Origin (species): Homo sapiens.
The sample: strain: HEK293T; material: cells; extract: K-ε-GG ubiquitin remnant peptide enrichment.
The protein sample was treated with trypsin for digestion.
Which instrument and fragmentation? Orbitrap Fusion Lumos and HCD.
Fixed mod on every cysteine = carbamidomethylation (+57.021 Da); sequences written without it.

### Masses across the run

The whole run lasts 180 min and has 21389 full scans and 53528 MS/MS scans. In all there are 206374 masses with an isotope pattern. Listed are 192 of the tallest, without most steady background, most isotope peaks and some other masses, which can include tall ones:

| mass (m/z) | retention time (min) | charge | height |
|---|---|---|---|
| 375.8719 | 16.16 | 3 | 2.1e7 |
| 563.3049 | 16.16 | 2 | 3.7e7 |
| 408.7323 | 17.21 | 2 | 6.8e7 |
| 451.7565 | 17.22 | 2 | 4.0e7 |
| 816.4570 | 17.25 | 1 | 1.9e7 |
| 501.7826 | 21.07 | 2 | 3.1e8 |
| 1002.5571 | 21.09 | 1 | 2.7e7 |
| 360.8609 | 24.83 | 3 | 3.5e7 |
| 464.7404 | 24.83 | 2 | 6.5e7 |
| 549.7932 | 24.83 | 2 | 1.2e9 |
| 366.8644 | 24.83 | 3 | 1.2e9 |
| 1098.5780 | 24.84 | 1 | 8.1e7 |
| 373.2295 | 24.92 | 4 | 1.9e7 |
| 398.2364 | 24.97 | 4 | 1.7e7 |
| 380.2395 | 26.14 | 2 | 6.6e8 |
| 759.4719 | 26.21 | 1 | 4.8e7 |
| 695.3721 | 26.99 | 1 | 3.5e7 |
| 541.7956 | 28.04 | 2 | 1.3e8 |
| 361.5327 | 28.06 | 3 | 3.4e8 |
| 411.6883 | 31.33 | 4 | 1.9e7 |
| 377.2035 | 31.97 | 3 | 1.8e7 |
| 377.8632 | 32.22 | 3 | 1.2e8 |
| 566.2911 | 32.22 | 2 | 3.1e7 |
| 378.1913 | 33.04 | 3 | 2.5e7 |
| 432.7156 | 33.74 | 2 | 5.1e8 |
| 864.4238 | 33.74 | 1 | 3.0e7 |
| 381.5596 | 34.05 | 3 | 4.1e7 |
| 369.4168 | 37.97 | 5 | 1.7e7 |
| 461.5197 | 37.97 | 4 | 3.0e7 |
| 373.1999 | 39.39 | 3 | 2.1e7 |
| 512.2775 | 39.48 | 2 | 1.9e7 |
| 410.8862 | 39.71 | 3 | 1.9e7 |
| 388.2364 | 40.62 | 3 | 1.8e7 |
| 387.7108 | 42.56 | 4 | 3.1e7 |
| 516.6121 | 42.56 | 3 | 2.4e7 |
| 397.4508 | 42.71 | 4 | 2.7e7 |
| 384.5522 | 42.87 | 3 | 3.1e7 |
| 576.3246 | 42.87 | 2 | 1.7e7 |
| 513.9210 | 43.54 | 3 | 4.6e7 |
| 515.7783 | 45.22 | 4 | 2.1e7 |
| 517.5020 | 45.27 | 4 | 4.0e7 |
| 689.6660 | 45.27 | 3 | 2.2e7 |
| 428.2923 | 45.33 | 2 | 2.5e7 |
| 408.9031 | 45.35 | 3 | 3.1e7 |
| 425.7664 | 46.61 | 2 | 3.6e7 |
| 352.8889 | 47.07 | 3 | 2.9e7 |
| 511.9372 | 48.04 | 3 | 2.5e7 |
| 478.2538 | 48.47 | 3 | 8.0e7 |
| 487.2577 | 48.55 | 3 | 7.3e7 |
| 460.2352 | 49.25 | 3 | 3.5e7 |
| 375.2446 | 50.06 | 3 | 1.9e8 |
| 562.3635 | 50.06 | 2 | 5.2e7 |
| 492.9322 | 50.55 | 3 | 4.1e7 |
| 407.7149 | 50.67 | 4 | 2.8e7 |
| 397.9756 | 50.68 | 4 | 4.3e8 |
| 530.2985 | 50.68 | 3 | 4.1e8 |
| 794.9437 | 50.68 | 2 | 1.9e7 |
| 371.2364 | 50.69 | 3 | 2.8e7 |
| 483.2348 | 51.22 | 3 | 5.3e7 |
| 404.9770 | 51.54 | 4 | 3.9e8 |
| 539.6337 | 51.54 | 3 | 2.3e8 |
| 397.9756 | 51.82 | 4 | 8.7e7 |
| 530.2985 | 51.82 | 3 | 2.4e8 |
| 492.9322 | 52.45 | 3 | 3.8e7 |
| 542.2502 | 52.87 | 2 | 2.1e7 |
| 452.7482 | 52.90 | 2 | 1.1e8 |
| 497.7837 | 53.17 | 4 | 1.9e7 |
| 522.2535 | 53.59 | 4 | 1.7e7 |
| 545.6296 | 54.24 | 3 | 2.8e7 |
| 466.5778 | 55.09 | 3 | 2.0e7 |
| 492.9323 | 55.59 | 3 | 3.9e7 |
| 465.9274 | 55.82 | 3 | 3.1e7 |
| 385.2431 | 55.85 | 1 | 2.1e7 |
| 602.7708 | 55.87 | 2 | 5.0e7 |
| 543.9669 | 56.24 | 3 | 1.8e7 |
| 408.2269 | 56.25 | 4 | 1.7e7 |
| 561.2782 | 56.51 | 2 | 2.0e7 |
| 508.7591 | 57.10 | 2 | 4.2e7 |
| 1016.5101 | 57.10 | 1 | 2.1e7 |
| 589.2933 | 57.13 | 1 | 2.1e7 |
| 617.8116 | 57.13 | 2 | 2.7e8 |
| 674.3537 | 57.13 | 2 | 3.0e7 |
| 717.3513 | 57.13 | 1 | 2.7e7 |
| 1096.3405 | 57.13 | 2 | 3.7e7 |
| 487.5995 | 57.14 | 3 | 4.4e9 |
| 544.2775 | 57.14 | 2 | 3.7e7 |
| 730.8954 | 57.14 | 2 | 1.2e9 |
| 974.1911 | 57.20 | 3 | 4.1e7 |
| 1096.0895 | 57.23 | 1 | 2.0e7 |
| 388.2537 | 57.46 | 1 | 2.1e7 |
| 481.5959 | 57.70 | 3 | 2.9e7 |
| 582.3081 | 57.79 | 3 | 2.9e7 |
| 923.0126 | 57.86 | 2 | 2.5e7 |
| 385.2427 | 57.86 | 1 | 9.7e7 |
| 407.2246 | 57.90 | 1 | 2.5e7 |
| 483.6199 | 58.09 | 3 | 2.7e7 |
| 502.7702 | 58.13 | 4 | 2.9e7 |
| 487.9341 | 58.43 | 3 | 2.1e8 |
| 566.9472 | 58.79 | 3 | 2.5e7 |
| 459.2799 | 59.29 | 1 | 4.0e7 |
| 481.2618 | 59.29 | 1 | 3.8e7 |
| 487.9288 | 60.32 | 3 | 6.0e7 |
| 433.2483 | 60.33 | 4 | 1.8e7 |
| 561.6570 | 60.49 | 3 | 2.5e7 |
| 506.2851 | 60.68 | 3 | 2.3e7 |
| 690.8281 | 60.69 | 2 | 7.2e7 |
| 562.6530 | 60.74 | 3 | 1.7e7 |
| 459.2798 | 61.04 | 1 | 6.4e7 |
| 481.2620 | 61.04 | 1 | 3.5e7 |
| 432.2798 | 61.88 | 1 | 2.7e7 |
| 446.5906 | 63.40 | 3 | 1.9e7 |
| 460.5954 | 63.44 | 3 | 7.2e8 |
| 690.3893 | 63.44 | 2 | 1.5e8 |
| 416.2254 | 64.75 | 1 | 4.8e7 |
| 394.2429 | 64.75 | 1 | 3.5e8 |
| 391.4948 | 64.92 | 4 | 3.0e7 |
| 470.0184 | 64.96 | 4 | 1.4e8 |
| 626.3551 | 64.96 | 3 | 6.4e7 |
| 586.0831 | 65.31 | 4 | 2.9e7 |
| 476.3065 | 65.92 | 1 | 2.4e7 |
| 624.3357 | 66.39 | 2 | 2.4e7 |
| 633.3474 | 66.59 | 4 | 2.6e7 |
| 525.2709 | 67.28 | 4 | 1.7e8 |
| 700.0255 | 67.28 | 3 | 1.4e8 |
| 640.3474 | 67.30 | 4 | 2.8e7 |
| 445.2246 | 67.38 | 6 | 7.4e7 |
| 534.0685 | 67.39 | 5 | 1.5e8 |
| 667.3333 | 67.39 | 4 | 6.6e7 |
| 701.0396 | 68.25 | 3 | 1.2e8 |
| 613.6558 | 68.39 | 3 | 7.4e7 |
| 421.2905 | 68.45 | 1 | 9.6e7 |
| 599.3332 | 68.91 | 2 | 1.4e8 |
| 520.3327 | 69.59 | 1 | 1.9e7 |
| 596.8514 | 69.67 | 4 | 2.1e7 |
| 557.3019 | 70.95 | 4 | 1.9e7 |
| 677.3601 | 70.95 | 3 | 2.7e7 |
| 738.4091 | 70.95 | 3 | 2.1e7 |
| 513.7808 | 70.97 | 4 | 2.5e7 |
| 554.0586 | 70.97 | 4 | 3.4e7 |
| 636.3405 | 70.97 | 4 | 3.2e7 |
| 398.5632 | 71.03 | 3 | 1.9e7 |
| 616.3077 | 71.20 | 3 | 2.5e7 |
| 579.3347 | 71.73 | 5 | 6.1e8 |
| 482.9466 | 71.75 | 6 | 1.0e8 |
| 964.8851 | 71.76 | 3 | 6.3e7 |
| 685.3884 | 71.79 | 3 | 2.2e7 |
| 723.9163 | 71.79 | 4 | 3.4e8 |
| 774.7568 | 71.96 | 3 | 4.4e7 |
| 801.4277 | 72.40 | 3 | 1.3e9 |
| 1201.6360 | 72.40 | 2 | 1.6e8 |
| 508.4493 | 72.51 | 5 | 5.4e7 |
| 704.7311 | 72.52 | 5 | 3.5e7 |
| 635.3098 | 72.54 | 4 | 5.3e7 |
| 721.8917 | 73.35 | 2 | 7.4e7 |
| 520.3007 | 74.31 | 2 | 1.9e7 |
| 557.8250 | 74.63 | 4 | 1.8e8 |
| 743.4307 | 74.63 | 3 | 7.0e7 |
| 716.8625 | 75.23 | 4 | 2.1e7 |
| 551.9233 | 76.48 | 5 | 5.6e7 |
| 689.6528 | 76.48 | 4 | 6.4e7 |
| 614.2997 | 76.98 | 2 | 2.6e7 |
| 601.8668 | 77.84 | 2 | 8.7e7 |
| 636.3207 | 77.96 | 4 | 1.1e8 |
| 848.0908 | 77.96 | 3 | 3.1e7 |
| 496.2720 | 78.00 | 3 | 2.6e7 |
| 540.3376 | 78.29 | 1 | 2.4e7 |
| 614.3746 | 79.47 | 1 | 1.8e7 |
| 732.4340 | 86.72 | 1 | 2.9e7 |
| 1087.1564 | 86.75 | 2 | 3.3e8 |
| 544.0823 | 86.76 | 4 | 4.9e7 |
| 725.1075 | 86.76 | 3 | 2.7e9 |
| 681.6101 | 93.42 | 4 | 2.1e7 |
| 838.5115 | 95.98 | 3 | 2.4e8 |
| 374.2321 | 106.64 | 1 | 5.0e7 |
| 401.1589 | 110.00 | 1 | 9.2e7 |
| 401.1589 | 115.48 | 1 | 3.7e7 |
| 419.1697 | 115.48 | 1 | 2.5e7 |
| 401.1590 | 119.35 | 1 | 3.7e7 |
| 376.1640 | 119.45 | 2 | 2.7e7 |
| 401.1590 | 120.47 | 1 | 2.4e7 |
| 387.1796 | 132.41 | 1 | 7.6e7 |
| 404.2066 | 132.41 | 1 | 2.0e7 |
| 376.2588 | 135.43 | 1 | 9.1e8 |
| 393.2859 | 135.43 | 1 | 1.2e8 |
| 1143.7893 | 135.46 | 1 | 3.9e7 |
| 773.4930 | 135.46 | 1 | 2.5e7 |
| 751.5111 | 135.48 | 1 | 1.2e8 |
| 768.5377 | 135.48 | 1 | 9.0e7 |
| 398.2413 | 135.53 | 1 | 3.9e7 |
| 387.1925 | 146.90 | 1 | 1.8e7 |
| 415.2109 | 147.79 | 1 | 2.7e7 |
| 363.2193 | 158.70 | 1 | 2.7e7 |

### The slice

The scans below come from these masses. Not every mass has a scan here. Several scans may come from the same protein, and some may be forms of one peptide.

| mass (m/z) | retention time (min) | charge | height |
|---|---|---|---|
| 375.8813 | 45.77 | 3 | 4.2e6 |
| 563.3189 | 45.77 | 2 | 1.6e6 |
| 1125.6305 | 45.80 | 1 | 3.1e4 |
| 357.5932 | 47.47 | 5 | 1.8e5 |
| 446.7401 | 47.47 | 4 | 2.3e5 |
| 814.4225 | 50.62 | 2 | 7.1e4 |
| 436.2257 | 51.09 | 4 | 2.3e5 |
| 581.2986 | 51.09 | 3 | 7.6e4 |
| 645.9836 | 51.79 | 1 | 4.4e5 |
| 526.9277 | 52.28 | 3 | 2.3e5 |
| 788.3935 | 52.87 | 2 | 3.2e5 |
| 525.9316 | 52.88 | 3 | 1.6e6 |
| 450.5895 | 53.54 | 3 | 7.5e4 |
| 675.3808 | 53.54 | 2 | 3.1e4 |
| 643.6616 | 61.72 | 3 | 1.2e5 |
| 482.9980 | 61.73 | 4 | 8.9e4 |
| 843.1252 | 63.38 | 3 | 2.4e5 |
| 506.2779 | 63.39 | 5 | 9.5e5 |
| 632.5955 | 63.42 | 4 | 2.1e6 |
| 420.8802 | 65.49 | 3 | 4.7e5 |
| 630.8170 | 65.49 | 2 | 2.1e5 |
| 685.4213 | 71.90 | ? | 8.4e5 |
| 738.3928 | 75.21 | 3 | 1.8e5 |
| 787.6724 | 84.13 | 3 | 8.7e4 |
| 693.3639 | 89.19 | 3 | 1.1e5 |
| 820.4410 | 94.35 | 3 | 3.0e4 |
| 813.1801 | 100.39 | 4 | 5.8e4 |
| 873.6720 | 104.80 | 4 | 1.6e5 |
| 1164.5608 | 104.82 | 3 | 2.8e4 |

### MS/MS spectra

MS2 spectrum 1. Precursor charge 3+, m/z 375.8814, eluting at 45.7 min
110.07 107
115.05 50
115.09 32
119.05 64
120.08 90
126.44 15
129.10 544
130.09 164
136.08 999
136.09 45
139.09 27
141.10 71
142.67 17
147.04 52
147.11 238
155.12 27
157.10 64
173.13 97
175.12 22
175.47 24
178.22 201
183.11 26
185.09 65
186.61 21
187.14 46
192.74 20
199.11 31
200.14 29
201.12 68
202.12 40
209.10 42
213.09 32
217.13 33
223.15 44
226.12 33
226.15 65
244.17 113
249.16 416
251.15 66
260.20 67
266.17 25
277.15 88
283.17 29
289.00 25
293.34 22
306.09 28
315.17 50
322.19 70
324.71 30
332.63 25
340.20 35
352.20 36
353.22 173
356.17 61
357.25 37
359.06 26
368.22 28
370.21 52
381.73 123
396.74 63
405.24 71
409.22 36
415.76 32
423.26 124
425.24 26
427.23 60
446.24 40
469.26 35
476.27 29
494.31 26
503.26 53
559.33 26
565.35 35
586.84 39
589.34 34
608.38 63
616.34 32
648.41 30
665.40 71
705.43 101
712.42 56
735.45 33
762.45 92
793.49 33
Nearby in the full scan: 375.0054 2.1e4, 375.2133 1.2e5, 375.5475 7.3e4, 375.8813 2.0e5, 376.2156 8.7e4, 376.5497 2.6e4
Assigned peaks: {"y1-H2O": 129.10, "y1-NH3": 130.09, "immonium Y": 136.08, "y1": 147.11, "a2": 249.16, "y2": 260.20, "b2": 277.15, "b5^2+": 352.20, "p-NH3^3+": 370.21, "y5^2+": 381.73, "int. SPK(gg)-H2O": 409.22, "y3": 423.26, "y6^2+": 425.24, "int. SPK(gg)": 427.23, "int. PK(gg)Y": 503.26, "int. PK(gg)YI": 616.34, "y4": 665.40, "y5": 762.45}
Interpretation: YLSPK(gg)YIK [0.99]

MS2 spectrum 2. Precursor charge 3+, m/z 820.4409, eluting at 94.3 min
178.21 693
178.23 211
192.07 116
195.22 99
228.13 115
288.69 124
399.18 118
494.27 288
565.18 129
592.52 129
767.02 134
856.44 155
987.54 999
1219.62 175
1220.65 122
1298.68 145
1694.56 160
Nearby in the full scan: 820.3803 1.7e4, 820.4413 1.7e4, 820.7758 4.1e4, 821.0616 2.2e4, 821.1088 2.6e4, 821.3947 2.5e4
Assigned peaks: {"b2": 228.13, "int. PSDV": 399.18, "y9^2+": 494.27, "b8": 856.44, "y9": 987.54, "y11": 1219.62}
Interpretation: LNSNTQVVLLSATMPSDVLEVTK [0.60]; or other [0.40]

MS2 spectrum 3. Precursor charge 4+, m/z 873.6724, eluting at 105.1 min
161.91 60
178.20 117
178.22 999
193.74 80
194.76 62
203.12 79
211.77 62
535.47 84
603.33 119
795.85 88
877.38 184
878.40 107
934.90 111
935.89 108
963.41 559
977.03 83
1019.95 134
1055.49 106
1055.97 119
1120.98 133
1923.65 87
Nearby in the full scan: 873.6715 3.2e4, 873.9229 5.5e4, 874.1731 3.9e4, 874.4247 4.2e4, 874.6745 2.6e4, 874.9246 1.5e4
Assigned peaks: {"y6": 603.33, "y15^2+": 795.85, "y16^2+": 877.38, "y17^2+": 934.90, "y18^2+": 963.41, "y19^2+": 1019.95, "y20^2+": 1055.49, "y21^2+": 1120.98}
Interpretation: ELAQQIQK(gg)VVMALGDYMGASCHACIGGTNVR [0.90]

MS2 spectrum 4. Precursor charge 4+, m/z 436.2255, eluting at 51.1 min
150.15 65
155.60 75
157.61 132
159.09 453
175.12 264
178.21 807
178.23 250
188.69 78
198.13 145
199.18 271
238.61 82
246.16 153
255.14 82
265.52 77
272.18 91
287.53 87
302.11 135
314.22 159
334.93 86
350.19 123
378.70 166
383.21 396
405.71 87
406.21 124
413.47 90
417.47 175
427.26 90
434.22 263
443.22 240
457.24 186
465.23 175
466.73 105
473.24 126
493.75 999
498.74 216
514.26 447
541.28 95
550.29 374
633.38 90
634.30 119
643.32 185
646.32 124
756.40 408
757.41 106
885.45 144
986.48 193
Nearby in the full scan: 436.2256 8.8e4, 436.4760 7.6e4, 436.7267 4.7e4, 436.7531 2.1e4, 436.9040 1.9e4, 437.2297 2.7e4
Assigned peaks: {"immonium W": 159.09, "y1": 175.12, "y2": 246.16, "int. DW": 302.11, "a2": 314.22, "b5^2+": 378.70, "y3": 383.21, "y6-H2O^2+": 434.22, "y6^2+": 443.22, "b3": 457.24, "int. TEK(gg)": 473.24, "b7^2+": 493.75, "y4": 514.26, "y8-H2O^2+": 541.28, "y8^2+": 550.29, "b4": 643.32, "b5": 756.40, "y6": 885.45, "b7": 986.48}
Interpretation: K(gg)VDWLTEK(gg)MHAR [0.90]

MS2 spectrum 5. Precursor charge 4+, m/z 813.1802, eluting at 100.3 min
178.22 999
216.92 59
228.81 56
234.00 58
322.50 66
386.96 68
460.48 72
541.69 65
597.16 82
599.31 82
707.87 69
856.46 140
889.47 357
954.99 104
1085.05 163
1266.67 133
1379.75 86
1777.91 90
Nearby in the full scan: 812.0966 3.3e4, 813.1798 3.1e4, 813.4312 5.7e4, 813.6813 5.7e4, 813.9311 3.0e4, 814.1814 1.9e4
Assigned peaks: {"b8": 856.46, "y13^2+": 889.47, "y14^2+": 954.99, "y8": 1266.67, "y9": 1379.75}
Interpretation: LNSNTQVVLLSATMPSDVLEVTK(gg)K(gg)FMR [0.30]; or other [0.70]

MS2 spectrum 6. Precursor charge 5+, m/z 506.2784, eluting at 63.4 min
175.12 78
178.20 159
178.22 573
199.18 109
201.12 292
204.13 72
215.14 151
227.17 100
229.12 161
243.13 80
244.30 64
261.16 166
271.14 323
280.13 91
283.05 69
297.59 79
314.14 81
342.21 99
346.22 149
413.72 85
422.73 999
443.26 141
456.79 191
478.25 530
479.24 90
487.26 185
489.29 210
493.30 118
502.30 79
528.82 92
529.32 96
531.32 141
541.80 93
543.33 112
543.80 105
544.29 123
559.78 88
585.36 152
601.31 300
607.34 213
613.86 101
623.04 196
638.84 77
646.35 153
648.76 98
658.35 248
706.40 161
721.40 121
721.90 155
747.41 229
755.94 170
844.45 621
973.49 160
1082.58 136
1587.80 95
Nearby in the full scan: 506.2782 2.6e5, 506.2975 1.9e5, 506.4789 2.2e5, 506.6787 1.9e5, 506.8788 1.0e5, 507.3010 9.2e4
Assigned peaks: {"y1": 175.12, "int. ID-CO": 201.12, "int. TL": 215.14, "int. ID": 229.12, "int. EI": 243.13, "int. PTD": 314.14, "b2": 342.21, "y7-H2O^2+": 413.72, "y7^2+": 422.73, "b3": 443.26, "y8-H2O^2+": 478.25, "y8^2+": 487.26, "y4": 531.32, "y9^2+": 543.80, "y10^2+": 601.31, "b10^2+": 607.34, "y5": 646.35, "b12^2+": 721.40, "b12^2+ 13C": 721.90, "y6": 747.41, "y7": 844.45, "y8": 973.49}
Interpretation: VK(gg)TLTGKEIEIDIEPTDKVER [0.98]

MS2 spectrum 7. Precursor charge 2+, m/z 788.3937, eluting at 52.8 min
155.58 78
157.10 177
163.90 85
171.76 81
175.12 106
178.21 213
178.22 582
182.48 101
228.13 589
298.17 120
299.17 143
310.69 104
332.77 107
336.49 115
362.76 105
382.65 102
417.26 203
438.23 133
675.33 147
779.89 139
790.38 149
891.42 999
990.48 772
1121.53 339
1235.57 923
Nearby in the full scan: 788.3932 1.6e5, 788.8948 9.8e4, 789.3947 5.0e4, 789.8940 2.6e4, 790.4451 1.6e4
Assigned peaks: {"b2": 157.10, "y1": 175.12, "b3": 228.13, "int. AIN": 299.17, "y2": 417.26, "b5-NH3": 438.23, "p-NH3^2+": 779.89, "y5": 790.38, "y6": 891.42, "y7": 990.48, "y8": 1121.53, "y9": 1235.57}
Interpretation: GVAINMVTEEDK(gg)R [0.99]

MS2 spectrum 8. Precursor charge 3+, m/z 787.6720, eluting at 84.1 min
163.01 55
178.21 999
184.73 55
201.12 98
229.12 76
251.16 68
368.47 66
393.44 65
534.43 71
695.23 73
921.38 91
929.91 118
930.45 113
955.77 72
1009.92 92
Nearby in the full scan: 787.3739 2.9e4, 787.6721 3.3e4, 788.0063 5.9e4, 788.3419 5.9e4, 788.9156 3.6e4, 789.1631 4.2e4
Assigned peaks: {"a2": 201.12, "b2": 229.12, "y13-NH3^2+": 921.38, "y13^2+": 929.91, "y14^2+": 1009.92}
Interpretation: VENCPDELYDIM(ox)K(gg)MCWK [0.30]; or VENCPDELYDIMK(gg)M(ox)CWK [0.30]; or other [0.40]

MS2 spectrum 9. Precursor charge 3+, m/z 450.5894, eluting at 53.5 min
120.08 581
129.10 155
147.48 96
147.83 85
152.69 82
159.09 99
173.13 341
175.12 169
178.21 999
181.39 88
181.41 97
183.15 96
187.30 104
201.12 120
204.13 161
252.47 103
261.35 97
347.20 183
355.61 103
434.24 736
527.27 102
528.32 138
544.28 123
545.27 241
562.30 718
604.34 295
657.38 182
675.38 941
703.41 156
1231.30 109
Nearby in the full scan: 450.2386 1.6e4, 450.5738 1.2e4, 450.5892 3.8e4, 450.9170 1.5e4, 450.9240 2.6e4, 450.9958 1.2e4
Assigned peaks: {"immonium F": 120.08, "y1": 175.12, "y3": 347.20, "y4": 434.24, "b4": 528.32, "y5-H2O": 544.28, "y5-NH3": 545.27, "y5": 562.30, "b5-H2O": 657.38, "b5": 675.38}
Interpretation: K(gg)AITFLQSATR [0.99]

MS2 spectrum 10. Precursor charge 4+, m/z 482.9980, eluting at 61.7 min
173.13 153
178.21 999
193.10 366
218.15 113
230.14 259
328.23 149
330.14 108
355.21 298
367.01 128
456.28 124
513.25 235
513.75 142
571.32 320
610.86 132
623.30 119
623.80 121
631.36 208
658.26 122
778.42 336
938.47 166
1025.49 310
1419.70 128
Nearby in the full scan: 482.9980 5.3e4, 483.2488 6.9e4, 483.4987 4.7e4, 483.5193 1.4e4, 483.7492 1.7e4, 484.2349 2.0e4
Assigned peaks: {"y2": 218.15, "a2": 328.23, "y3": 355.21, "y8^2+": 513.25, "b4": 571.32, "y10^2+": 623.30, "y10^2+ 13C": 623.80, "y5": 631.36, "y6": 778.42, "y7": 938.47, "y8": 1025.49}
Interpretation: K(gg)ISQLGYSCFYIHAK [0.99]

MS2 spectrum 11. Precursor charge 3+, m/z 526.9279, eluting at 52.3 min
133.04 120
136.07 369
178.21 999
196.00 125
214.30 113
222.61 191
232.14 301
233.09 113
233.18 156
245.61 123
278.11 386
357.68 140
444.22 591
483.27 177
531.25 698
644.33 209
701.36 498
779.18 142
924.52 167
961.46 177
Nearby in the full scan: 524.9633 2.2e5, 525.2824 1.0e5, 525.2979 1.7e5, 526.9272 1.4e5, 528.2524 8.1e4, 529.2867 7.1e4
Assigned peaks: {"immonium C(cam)": 133.04, "immonium Y": 136.07, "y4^2+": 222.61, "y2": 232.14, "b2": 278.11, "y4": 444.22, "y5": 531.25, "y6": 644.33, "y7": 701.36}
Interpretation: YNVK(gg)CVGLSPDGR [0.99]

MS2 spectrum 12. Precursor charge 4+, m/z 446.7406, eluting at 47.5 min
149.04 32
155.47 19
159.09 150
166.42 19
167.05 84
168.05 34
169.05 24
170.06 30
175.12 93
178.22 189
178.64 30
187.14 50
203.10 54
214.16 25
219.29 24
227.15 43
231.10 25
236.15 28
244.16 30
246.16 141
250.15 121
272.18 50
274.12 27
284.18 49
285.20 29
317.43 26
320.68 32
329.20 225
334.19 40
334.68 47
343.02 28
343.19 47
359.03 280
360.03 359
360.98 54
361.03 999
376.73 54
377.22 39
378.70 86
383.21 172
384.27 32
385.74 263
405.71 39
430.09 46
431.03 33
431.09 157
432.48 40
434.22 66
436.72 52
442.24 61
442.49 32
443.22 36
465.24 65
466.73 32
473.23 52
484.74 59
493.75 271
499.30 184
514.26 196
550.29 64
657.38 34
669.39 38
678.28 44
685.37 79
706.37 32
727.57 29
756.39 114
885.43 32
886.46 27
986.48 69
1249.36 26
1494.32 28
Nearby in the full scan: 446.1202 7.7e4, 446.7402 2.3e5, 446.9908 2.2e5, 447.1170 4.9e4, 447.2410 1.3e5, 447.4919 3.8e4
Relative to scan 4, this peptide measures about 42.06 Da heavier. The peaks in common include scan 4's y1, y2, y3, y4, y6, y6^2+ and y8^2+. Moved by the same mass: that scan's b3 to 499.30 (b4 here), b4 to 685.37 (b5 here).
Assigned peaks: {"immonium W": 159.09, "y1": 175.12, "y2": 246.16, "b4^2+": 250.15, "b2": 285.20, "b5-H2O^2+": 334.19, "b5-NH3^2+": 334.68, "b5^2+": 343.19, "y5^2+": 378.70, "y3": 383.21, "b3": 384.27, "y6-H2O^2+": 434.22, "p-H2O^4+": 442.24, "p-NH3^4+": 442.49, "y6^2+": 443.22, "int. TEK(gg)": 473.23, "y7-H2O^2+": 484.74, "y7^2+": 493.75, "b4": 499.30, "y4": 514.26, "y8^2+": 550.29, "a5": 657.38, "b5": 685.37, "y5": 756.39, "y6": 885.43, "y7": 986.48}
Interpretation: RKVDWLTEK(gg)MHAR [0.99]

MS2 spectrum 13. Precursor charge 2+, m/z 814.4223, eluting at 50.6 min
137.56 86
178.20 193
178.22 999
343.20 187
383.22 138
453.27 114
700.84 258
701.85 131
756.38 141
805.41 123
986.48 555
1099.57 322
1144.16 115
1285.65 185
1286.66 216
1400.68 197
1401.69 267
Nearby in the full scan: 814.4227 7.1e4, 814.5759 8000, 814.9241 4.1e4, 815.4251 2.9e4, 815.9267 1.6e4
Against scan 12, this peptide measures about 156.10 Da lighter. Recurring here: that scan's y3, y5 and y7. Shifted by that mass: scan 12's b4 to 343.20 (b3 here).
Assigned peaks: {"b3": 343.20, "y3": 383.22, "y10^2+": 700.84, "y5": 756.38, "p-H2O^2+": 805.41, "y7": 986.48, "y8": 1099.57, "y9": 1285.65, "y9 13C": 1286.66, "y10": 1400.68, "y10 13C": 1401.69}
Interpretation: KVDWLTEK(gg)MHAR [0.99]

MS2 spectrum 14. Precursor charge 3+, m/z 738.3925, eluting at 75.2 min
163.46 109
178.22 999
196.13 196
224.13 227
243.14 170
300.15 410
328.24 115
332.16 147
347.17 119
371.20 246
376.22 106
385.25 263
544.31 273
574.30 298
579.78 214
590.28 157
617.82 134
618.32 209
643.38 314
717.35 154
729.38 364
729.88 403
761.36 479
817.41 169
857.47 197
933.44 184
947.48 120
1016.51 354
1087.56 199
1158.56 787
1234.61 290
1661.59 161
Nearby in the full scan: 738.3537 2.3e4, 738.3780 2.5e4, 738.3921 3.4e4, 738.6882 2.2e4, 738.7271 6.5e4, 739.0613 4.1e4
Assigned peaks: {"b2": 243.14, "b3": 300.15, "int. PAY": 332.16, "int. YIV": 376.22, "int. PAYIV": 544.31, "y9^2+": 579.78, "int. PAYIVV": 643.38, "y5": 761.36, "b8": 857.47, "y7": 933.44, "y9": 1158.56}
Interpretation: LEGIPAYIVVPQTAPDCK(gg)K [0.75]; or LEGIPAYIVVPQTAPDCKK(gg) [0.15]

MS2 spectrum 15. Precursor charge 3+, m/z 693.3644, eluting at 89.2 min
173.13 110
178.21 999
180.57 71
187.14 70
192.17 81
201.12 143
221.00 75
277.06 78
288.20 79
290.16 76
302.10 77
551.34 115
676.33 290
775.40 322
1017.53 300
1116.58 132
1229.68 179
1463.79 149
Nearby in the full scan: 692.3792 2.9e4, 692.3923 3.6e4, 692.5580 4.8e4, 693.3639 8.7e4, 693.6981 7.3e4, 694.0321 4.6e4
Assigned peaks: {"a2": 173.13, "b2": 201.12, "y2": 288.20, "int. DEG": 302.10, "y6": 676.33, "y7": 775.40, "y8": 1017.53, "y10": 1229.68, "y12": 1463.79}
Interpretation: ISDEGIAYLVK(gg)VSEGDLR [0.90]

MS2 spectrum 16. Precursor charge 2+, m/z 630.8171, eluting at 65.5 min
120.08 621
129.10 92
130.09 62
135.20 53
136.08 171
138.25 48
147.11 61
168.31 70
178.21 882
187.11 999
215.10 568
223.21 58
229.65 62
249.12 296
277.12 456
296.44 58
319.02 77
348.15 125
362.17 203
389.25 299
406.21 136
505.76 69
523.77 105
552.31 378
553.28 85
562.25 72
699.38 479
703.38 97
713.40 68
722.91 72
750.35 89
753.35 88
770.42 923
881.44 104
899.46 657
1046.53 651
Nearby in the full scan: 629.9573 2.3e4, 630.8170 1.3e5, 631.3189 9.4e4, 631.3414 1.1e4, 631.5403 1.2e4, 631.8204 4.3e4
Assigned peaks: {"immonium F": 120.08, "y1-H2O": 129.10, "y1-NH3": 130.09, "immonium Y": 136.08, "y1": 147.11, "a2": 187.11, "b2": 215.10, "int. FE-CO": 249.12, "int. FE": 277.12, "int. FEA": 348.15, "b3": 362.17, "y2": 389.25, "y7^2+": 523.77, "y3": 552.31, "int. FYK(gg)": 553.28, "b5": 562.25, "y4": 699.38, "y5": 770.42, "y6-H2O": 881.44, "y6": 899.46, "y7": 1046.53}
Interpretation: DVFEAFYK(gg)K [0.99]

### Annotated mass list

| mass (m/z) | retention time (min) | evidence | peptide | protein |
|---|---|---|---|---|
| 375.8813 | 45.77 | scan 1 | YLSPK(gg)YIK | EIF4A1 |
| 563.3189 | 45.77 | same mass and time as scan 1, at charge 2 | YLSPK(gg)YIK | EIF4A1 |
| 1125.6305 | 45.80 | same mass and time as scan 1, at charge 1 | YLSPK(gg)YIK | EIF4A1 |
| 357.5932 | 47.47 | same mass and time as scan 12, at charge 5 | RKVDWLTEK(gg)MHAR | EIF4A1 (or a close relative) |
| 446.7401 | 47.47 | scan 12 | RKVDWLTEK(gg)MHAR | EIF4A1 (or a close relative) |
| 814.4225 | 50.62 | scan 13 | KVDWLTEK(gg)MHAR | EIF4A1 (or a close relative) |
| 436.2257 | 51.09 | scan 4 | K(gg)VDWLTEK(gg)MHAR | EIF4A1 (or a close relative) |
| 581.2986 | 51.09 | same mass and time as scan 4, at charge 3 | K(gg)VDWLTEK(gg)MHAR | EIF4A1 (or a close relative) |
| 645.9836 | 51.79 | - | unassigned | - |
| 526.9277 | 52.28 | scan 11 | YNVK(gg)CVGLSPDGR | PWP2 |
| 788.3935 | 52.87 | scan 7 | GVAINMVTEEDK(gg)R | EIF4A1 |
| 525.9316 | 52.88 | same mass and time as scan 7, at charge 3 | GVAINMVTEEDK(gg)R | EIF4A1 |
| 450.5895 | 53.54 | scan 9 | K(gg)AITFLQSATR | RFC4 |
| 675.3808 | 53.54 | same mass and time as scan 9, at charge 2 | K(gg)AITFLQSATR | RFC4 |
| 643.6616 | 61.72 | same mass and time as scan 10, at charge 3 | K(gg)ISQLGYSCFYIHAK | DDX6 |
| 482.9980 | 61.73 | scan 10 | K(gg)ISQLGYSCFYIHAK | DDX6 |
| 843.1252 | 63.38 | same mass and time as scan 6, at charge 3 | VK(gg)TLTGKEIEIDIEPTDKVER | NEDD8 |
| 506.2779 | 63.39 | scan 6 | VK(gg)TLTGKEIEIDIEPTDKVER | NEDD8 |
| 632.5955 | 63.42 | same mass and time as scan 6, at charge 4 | VK(gg)TLTGKEIEIDIEPTDKVER | NEDD8 |
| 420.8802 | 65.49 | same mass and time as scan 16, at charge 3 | DVFEAFYK(gg)K | CUL4B (or a close relative) |
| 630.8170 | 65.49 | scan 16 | DVFEAFYK(gg)K | CUL4B (or a close relative) |
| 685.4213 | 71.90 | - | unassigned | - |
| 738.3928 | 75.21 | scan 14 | LEGIPAYIVVPQTAPDCK(gg)K (site uncertain) | SRR |
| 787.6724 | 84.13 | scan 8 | VENCPDELYDIM(ox)K(gg)MCWK (only a guess) | LYN, if the peptide is right |
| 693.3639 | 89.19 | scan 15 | ISDEGIAYLVK(gg)VSEGDLR | RFC4 |
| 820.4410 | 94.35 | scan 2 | LNSNTQVVLLSATMPSDVLEVTK (uncertain) | EIF4A1, if the peptide is right |
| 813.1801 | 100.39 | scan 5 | LNSNTQVVLLSATMPSDVLEVTK(gg)K(gg)FMR (only a guess) | EIF4A1, if the peptide is right |
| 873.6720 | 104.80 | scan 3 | ELAQQIQK(gg)VVMALGDYMGASCHACIGGTNVR | EIF4A1 |
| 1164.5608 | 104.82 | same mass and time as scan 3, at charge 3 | ELAQQIQK(gg)VVMALGDYMGASCHACIGGTNVR | EIF4A1 |

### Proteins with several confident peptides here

- Scans 1, 3, 4, 7, 12 and 13: 5 peptides of Eukaryotic initiation factor 4A-I (EIF4A1, P60842). These scans cover residues 111-141, 170-177, 283-295 and 370-382 of its 406 residues. 2 of the peptides could also come from a close relative. Scans 2 and 5 may belong here too.
- Scans 9 and 15: 2 peptides of Replication factor C subunit 4 (RFC4, P35249). These scans cover residues 222-250 of its 363 residues.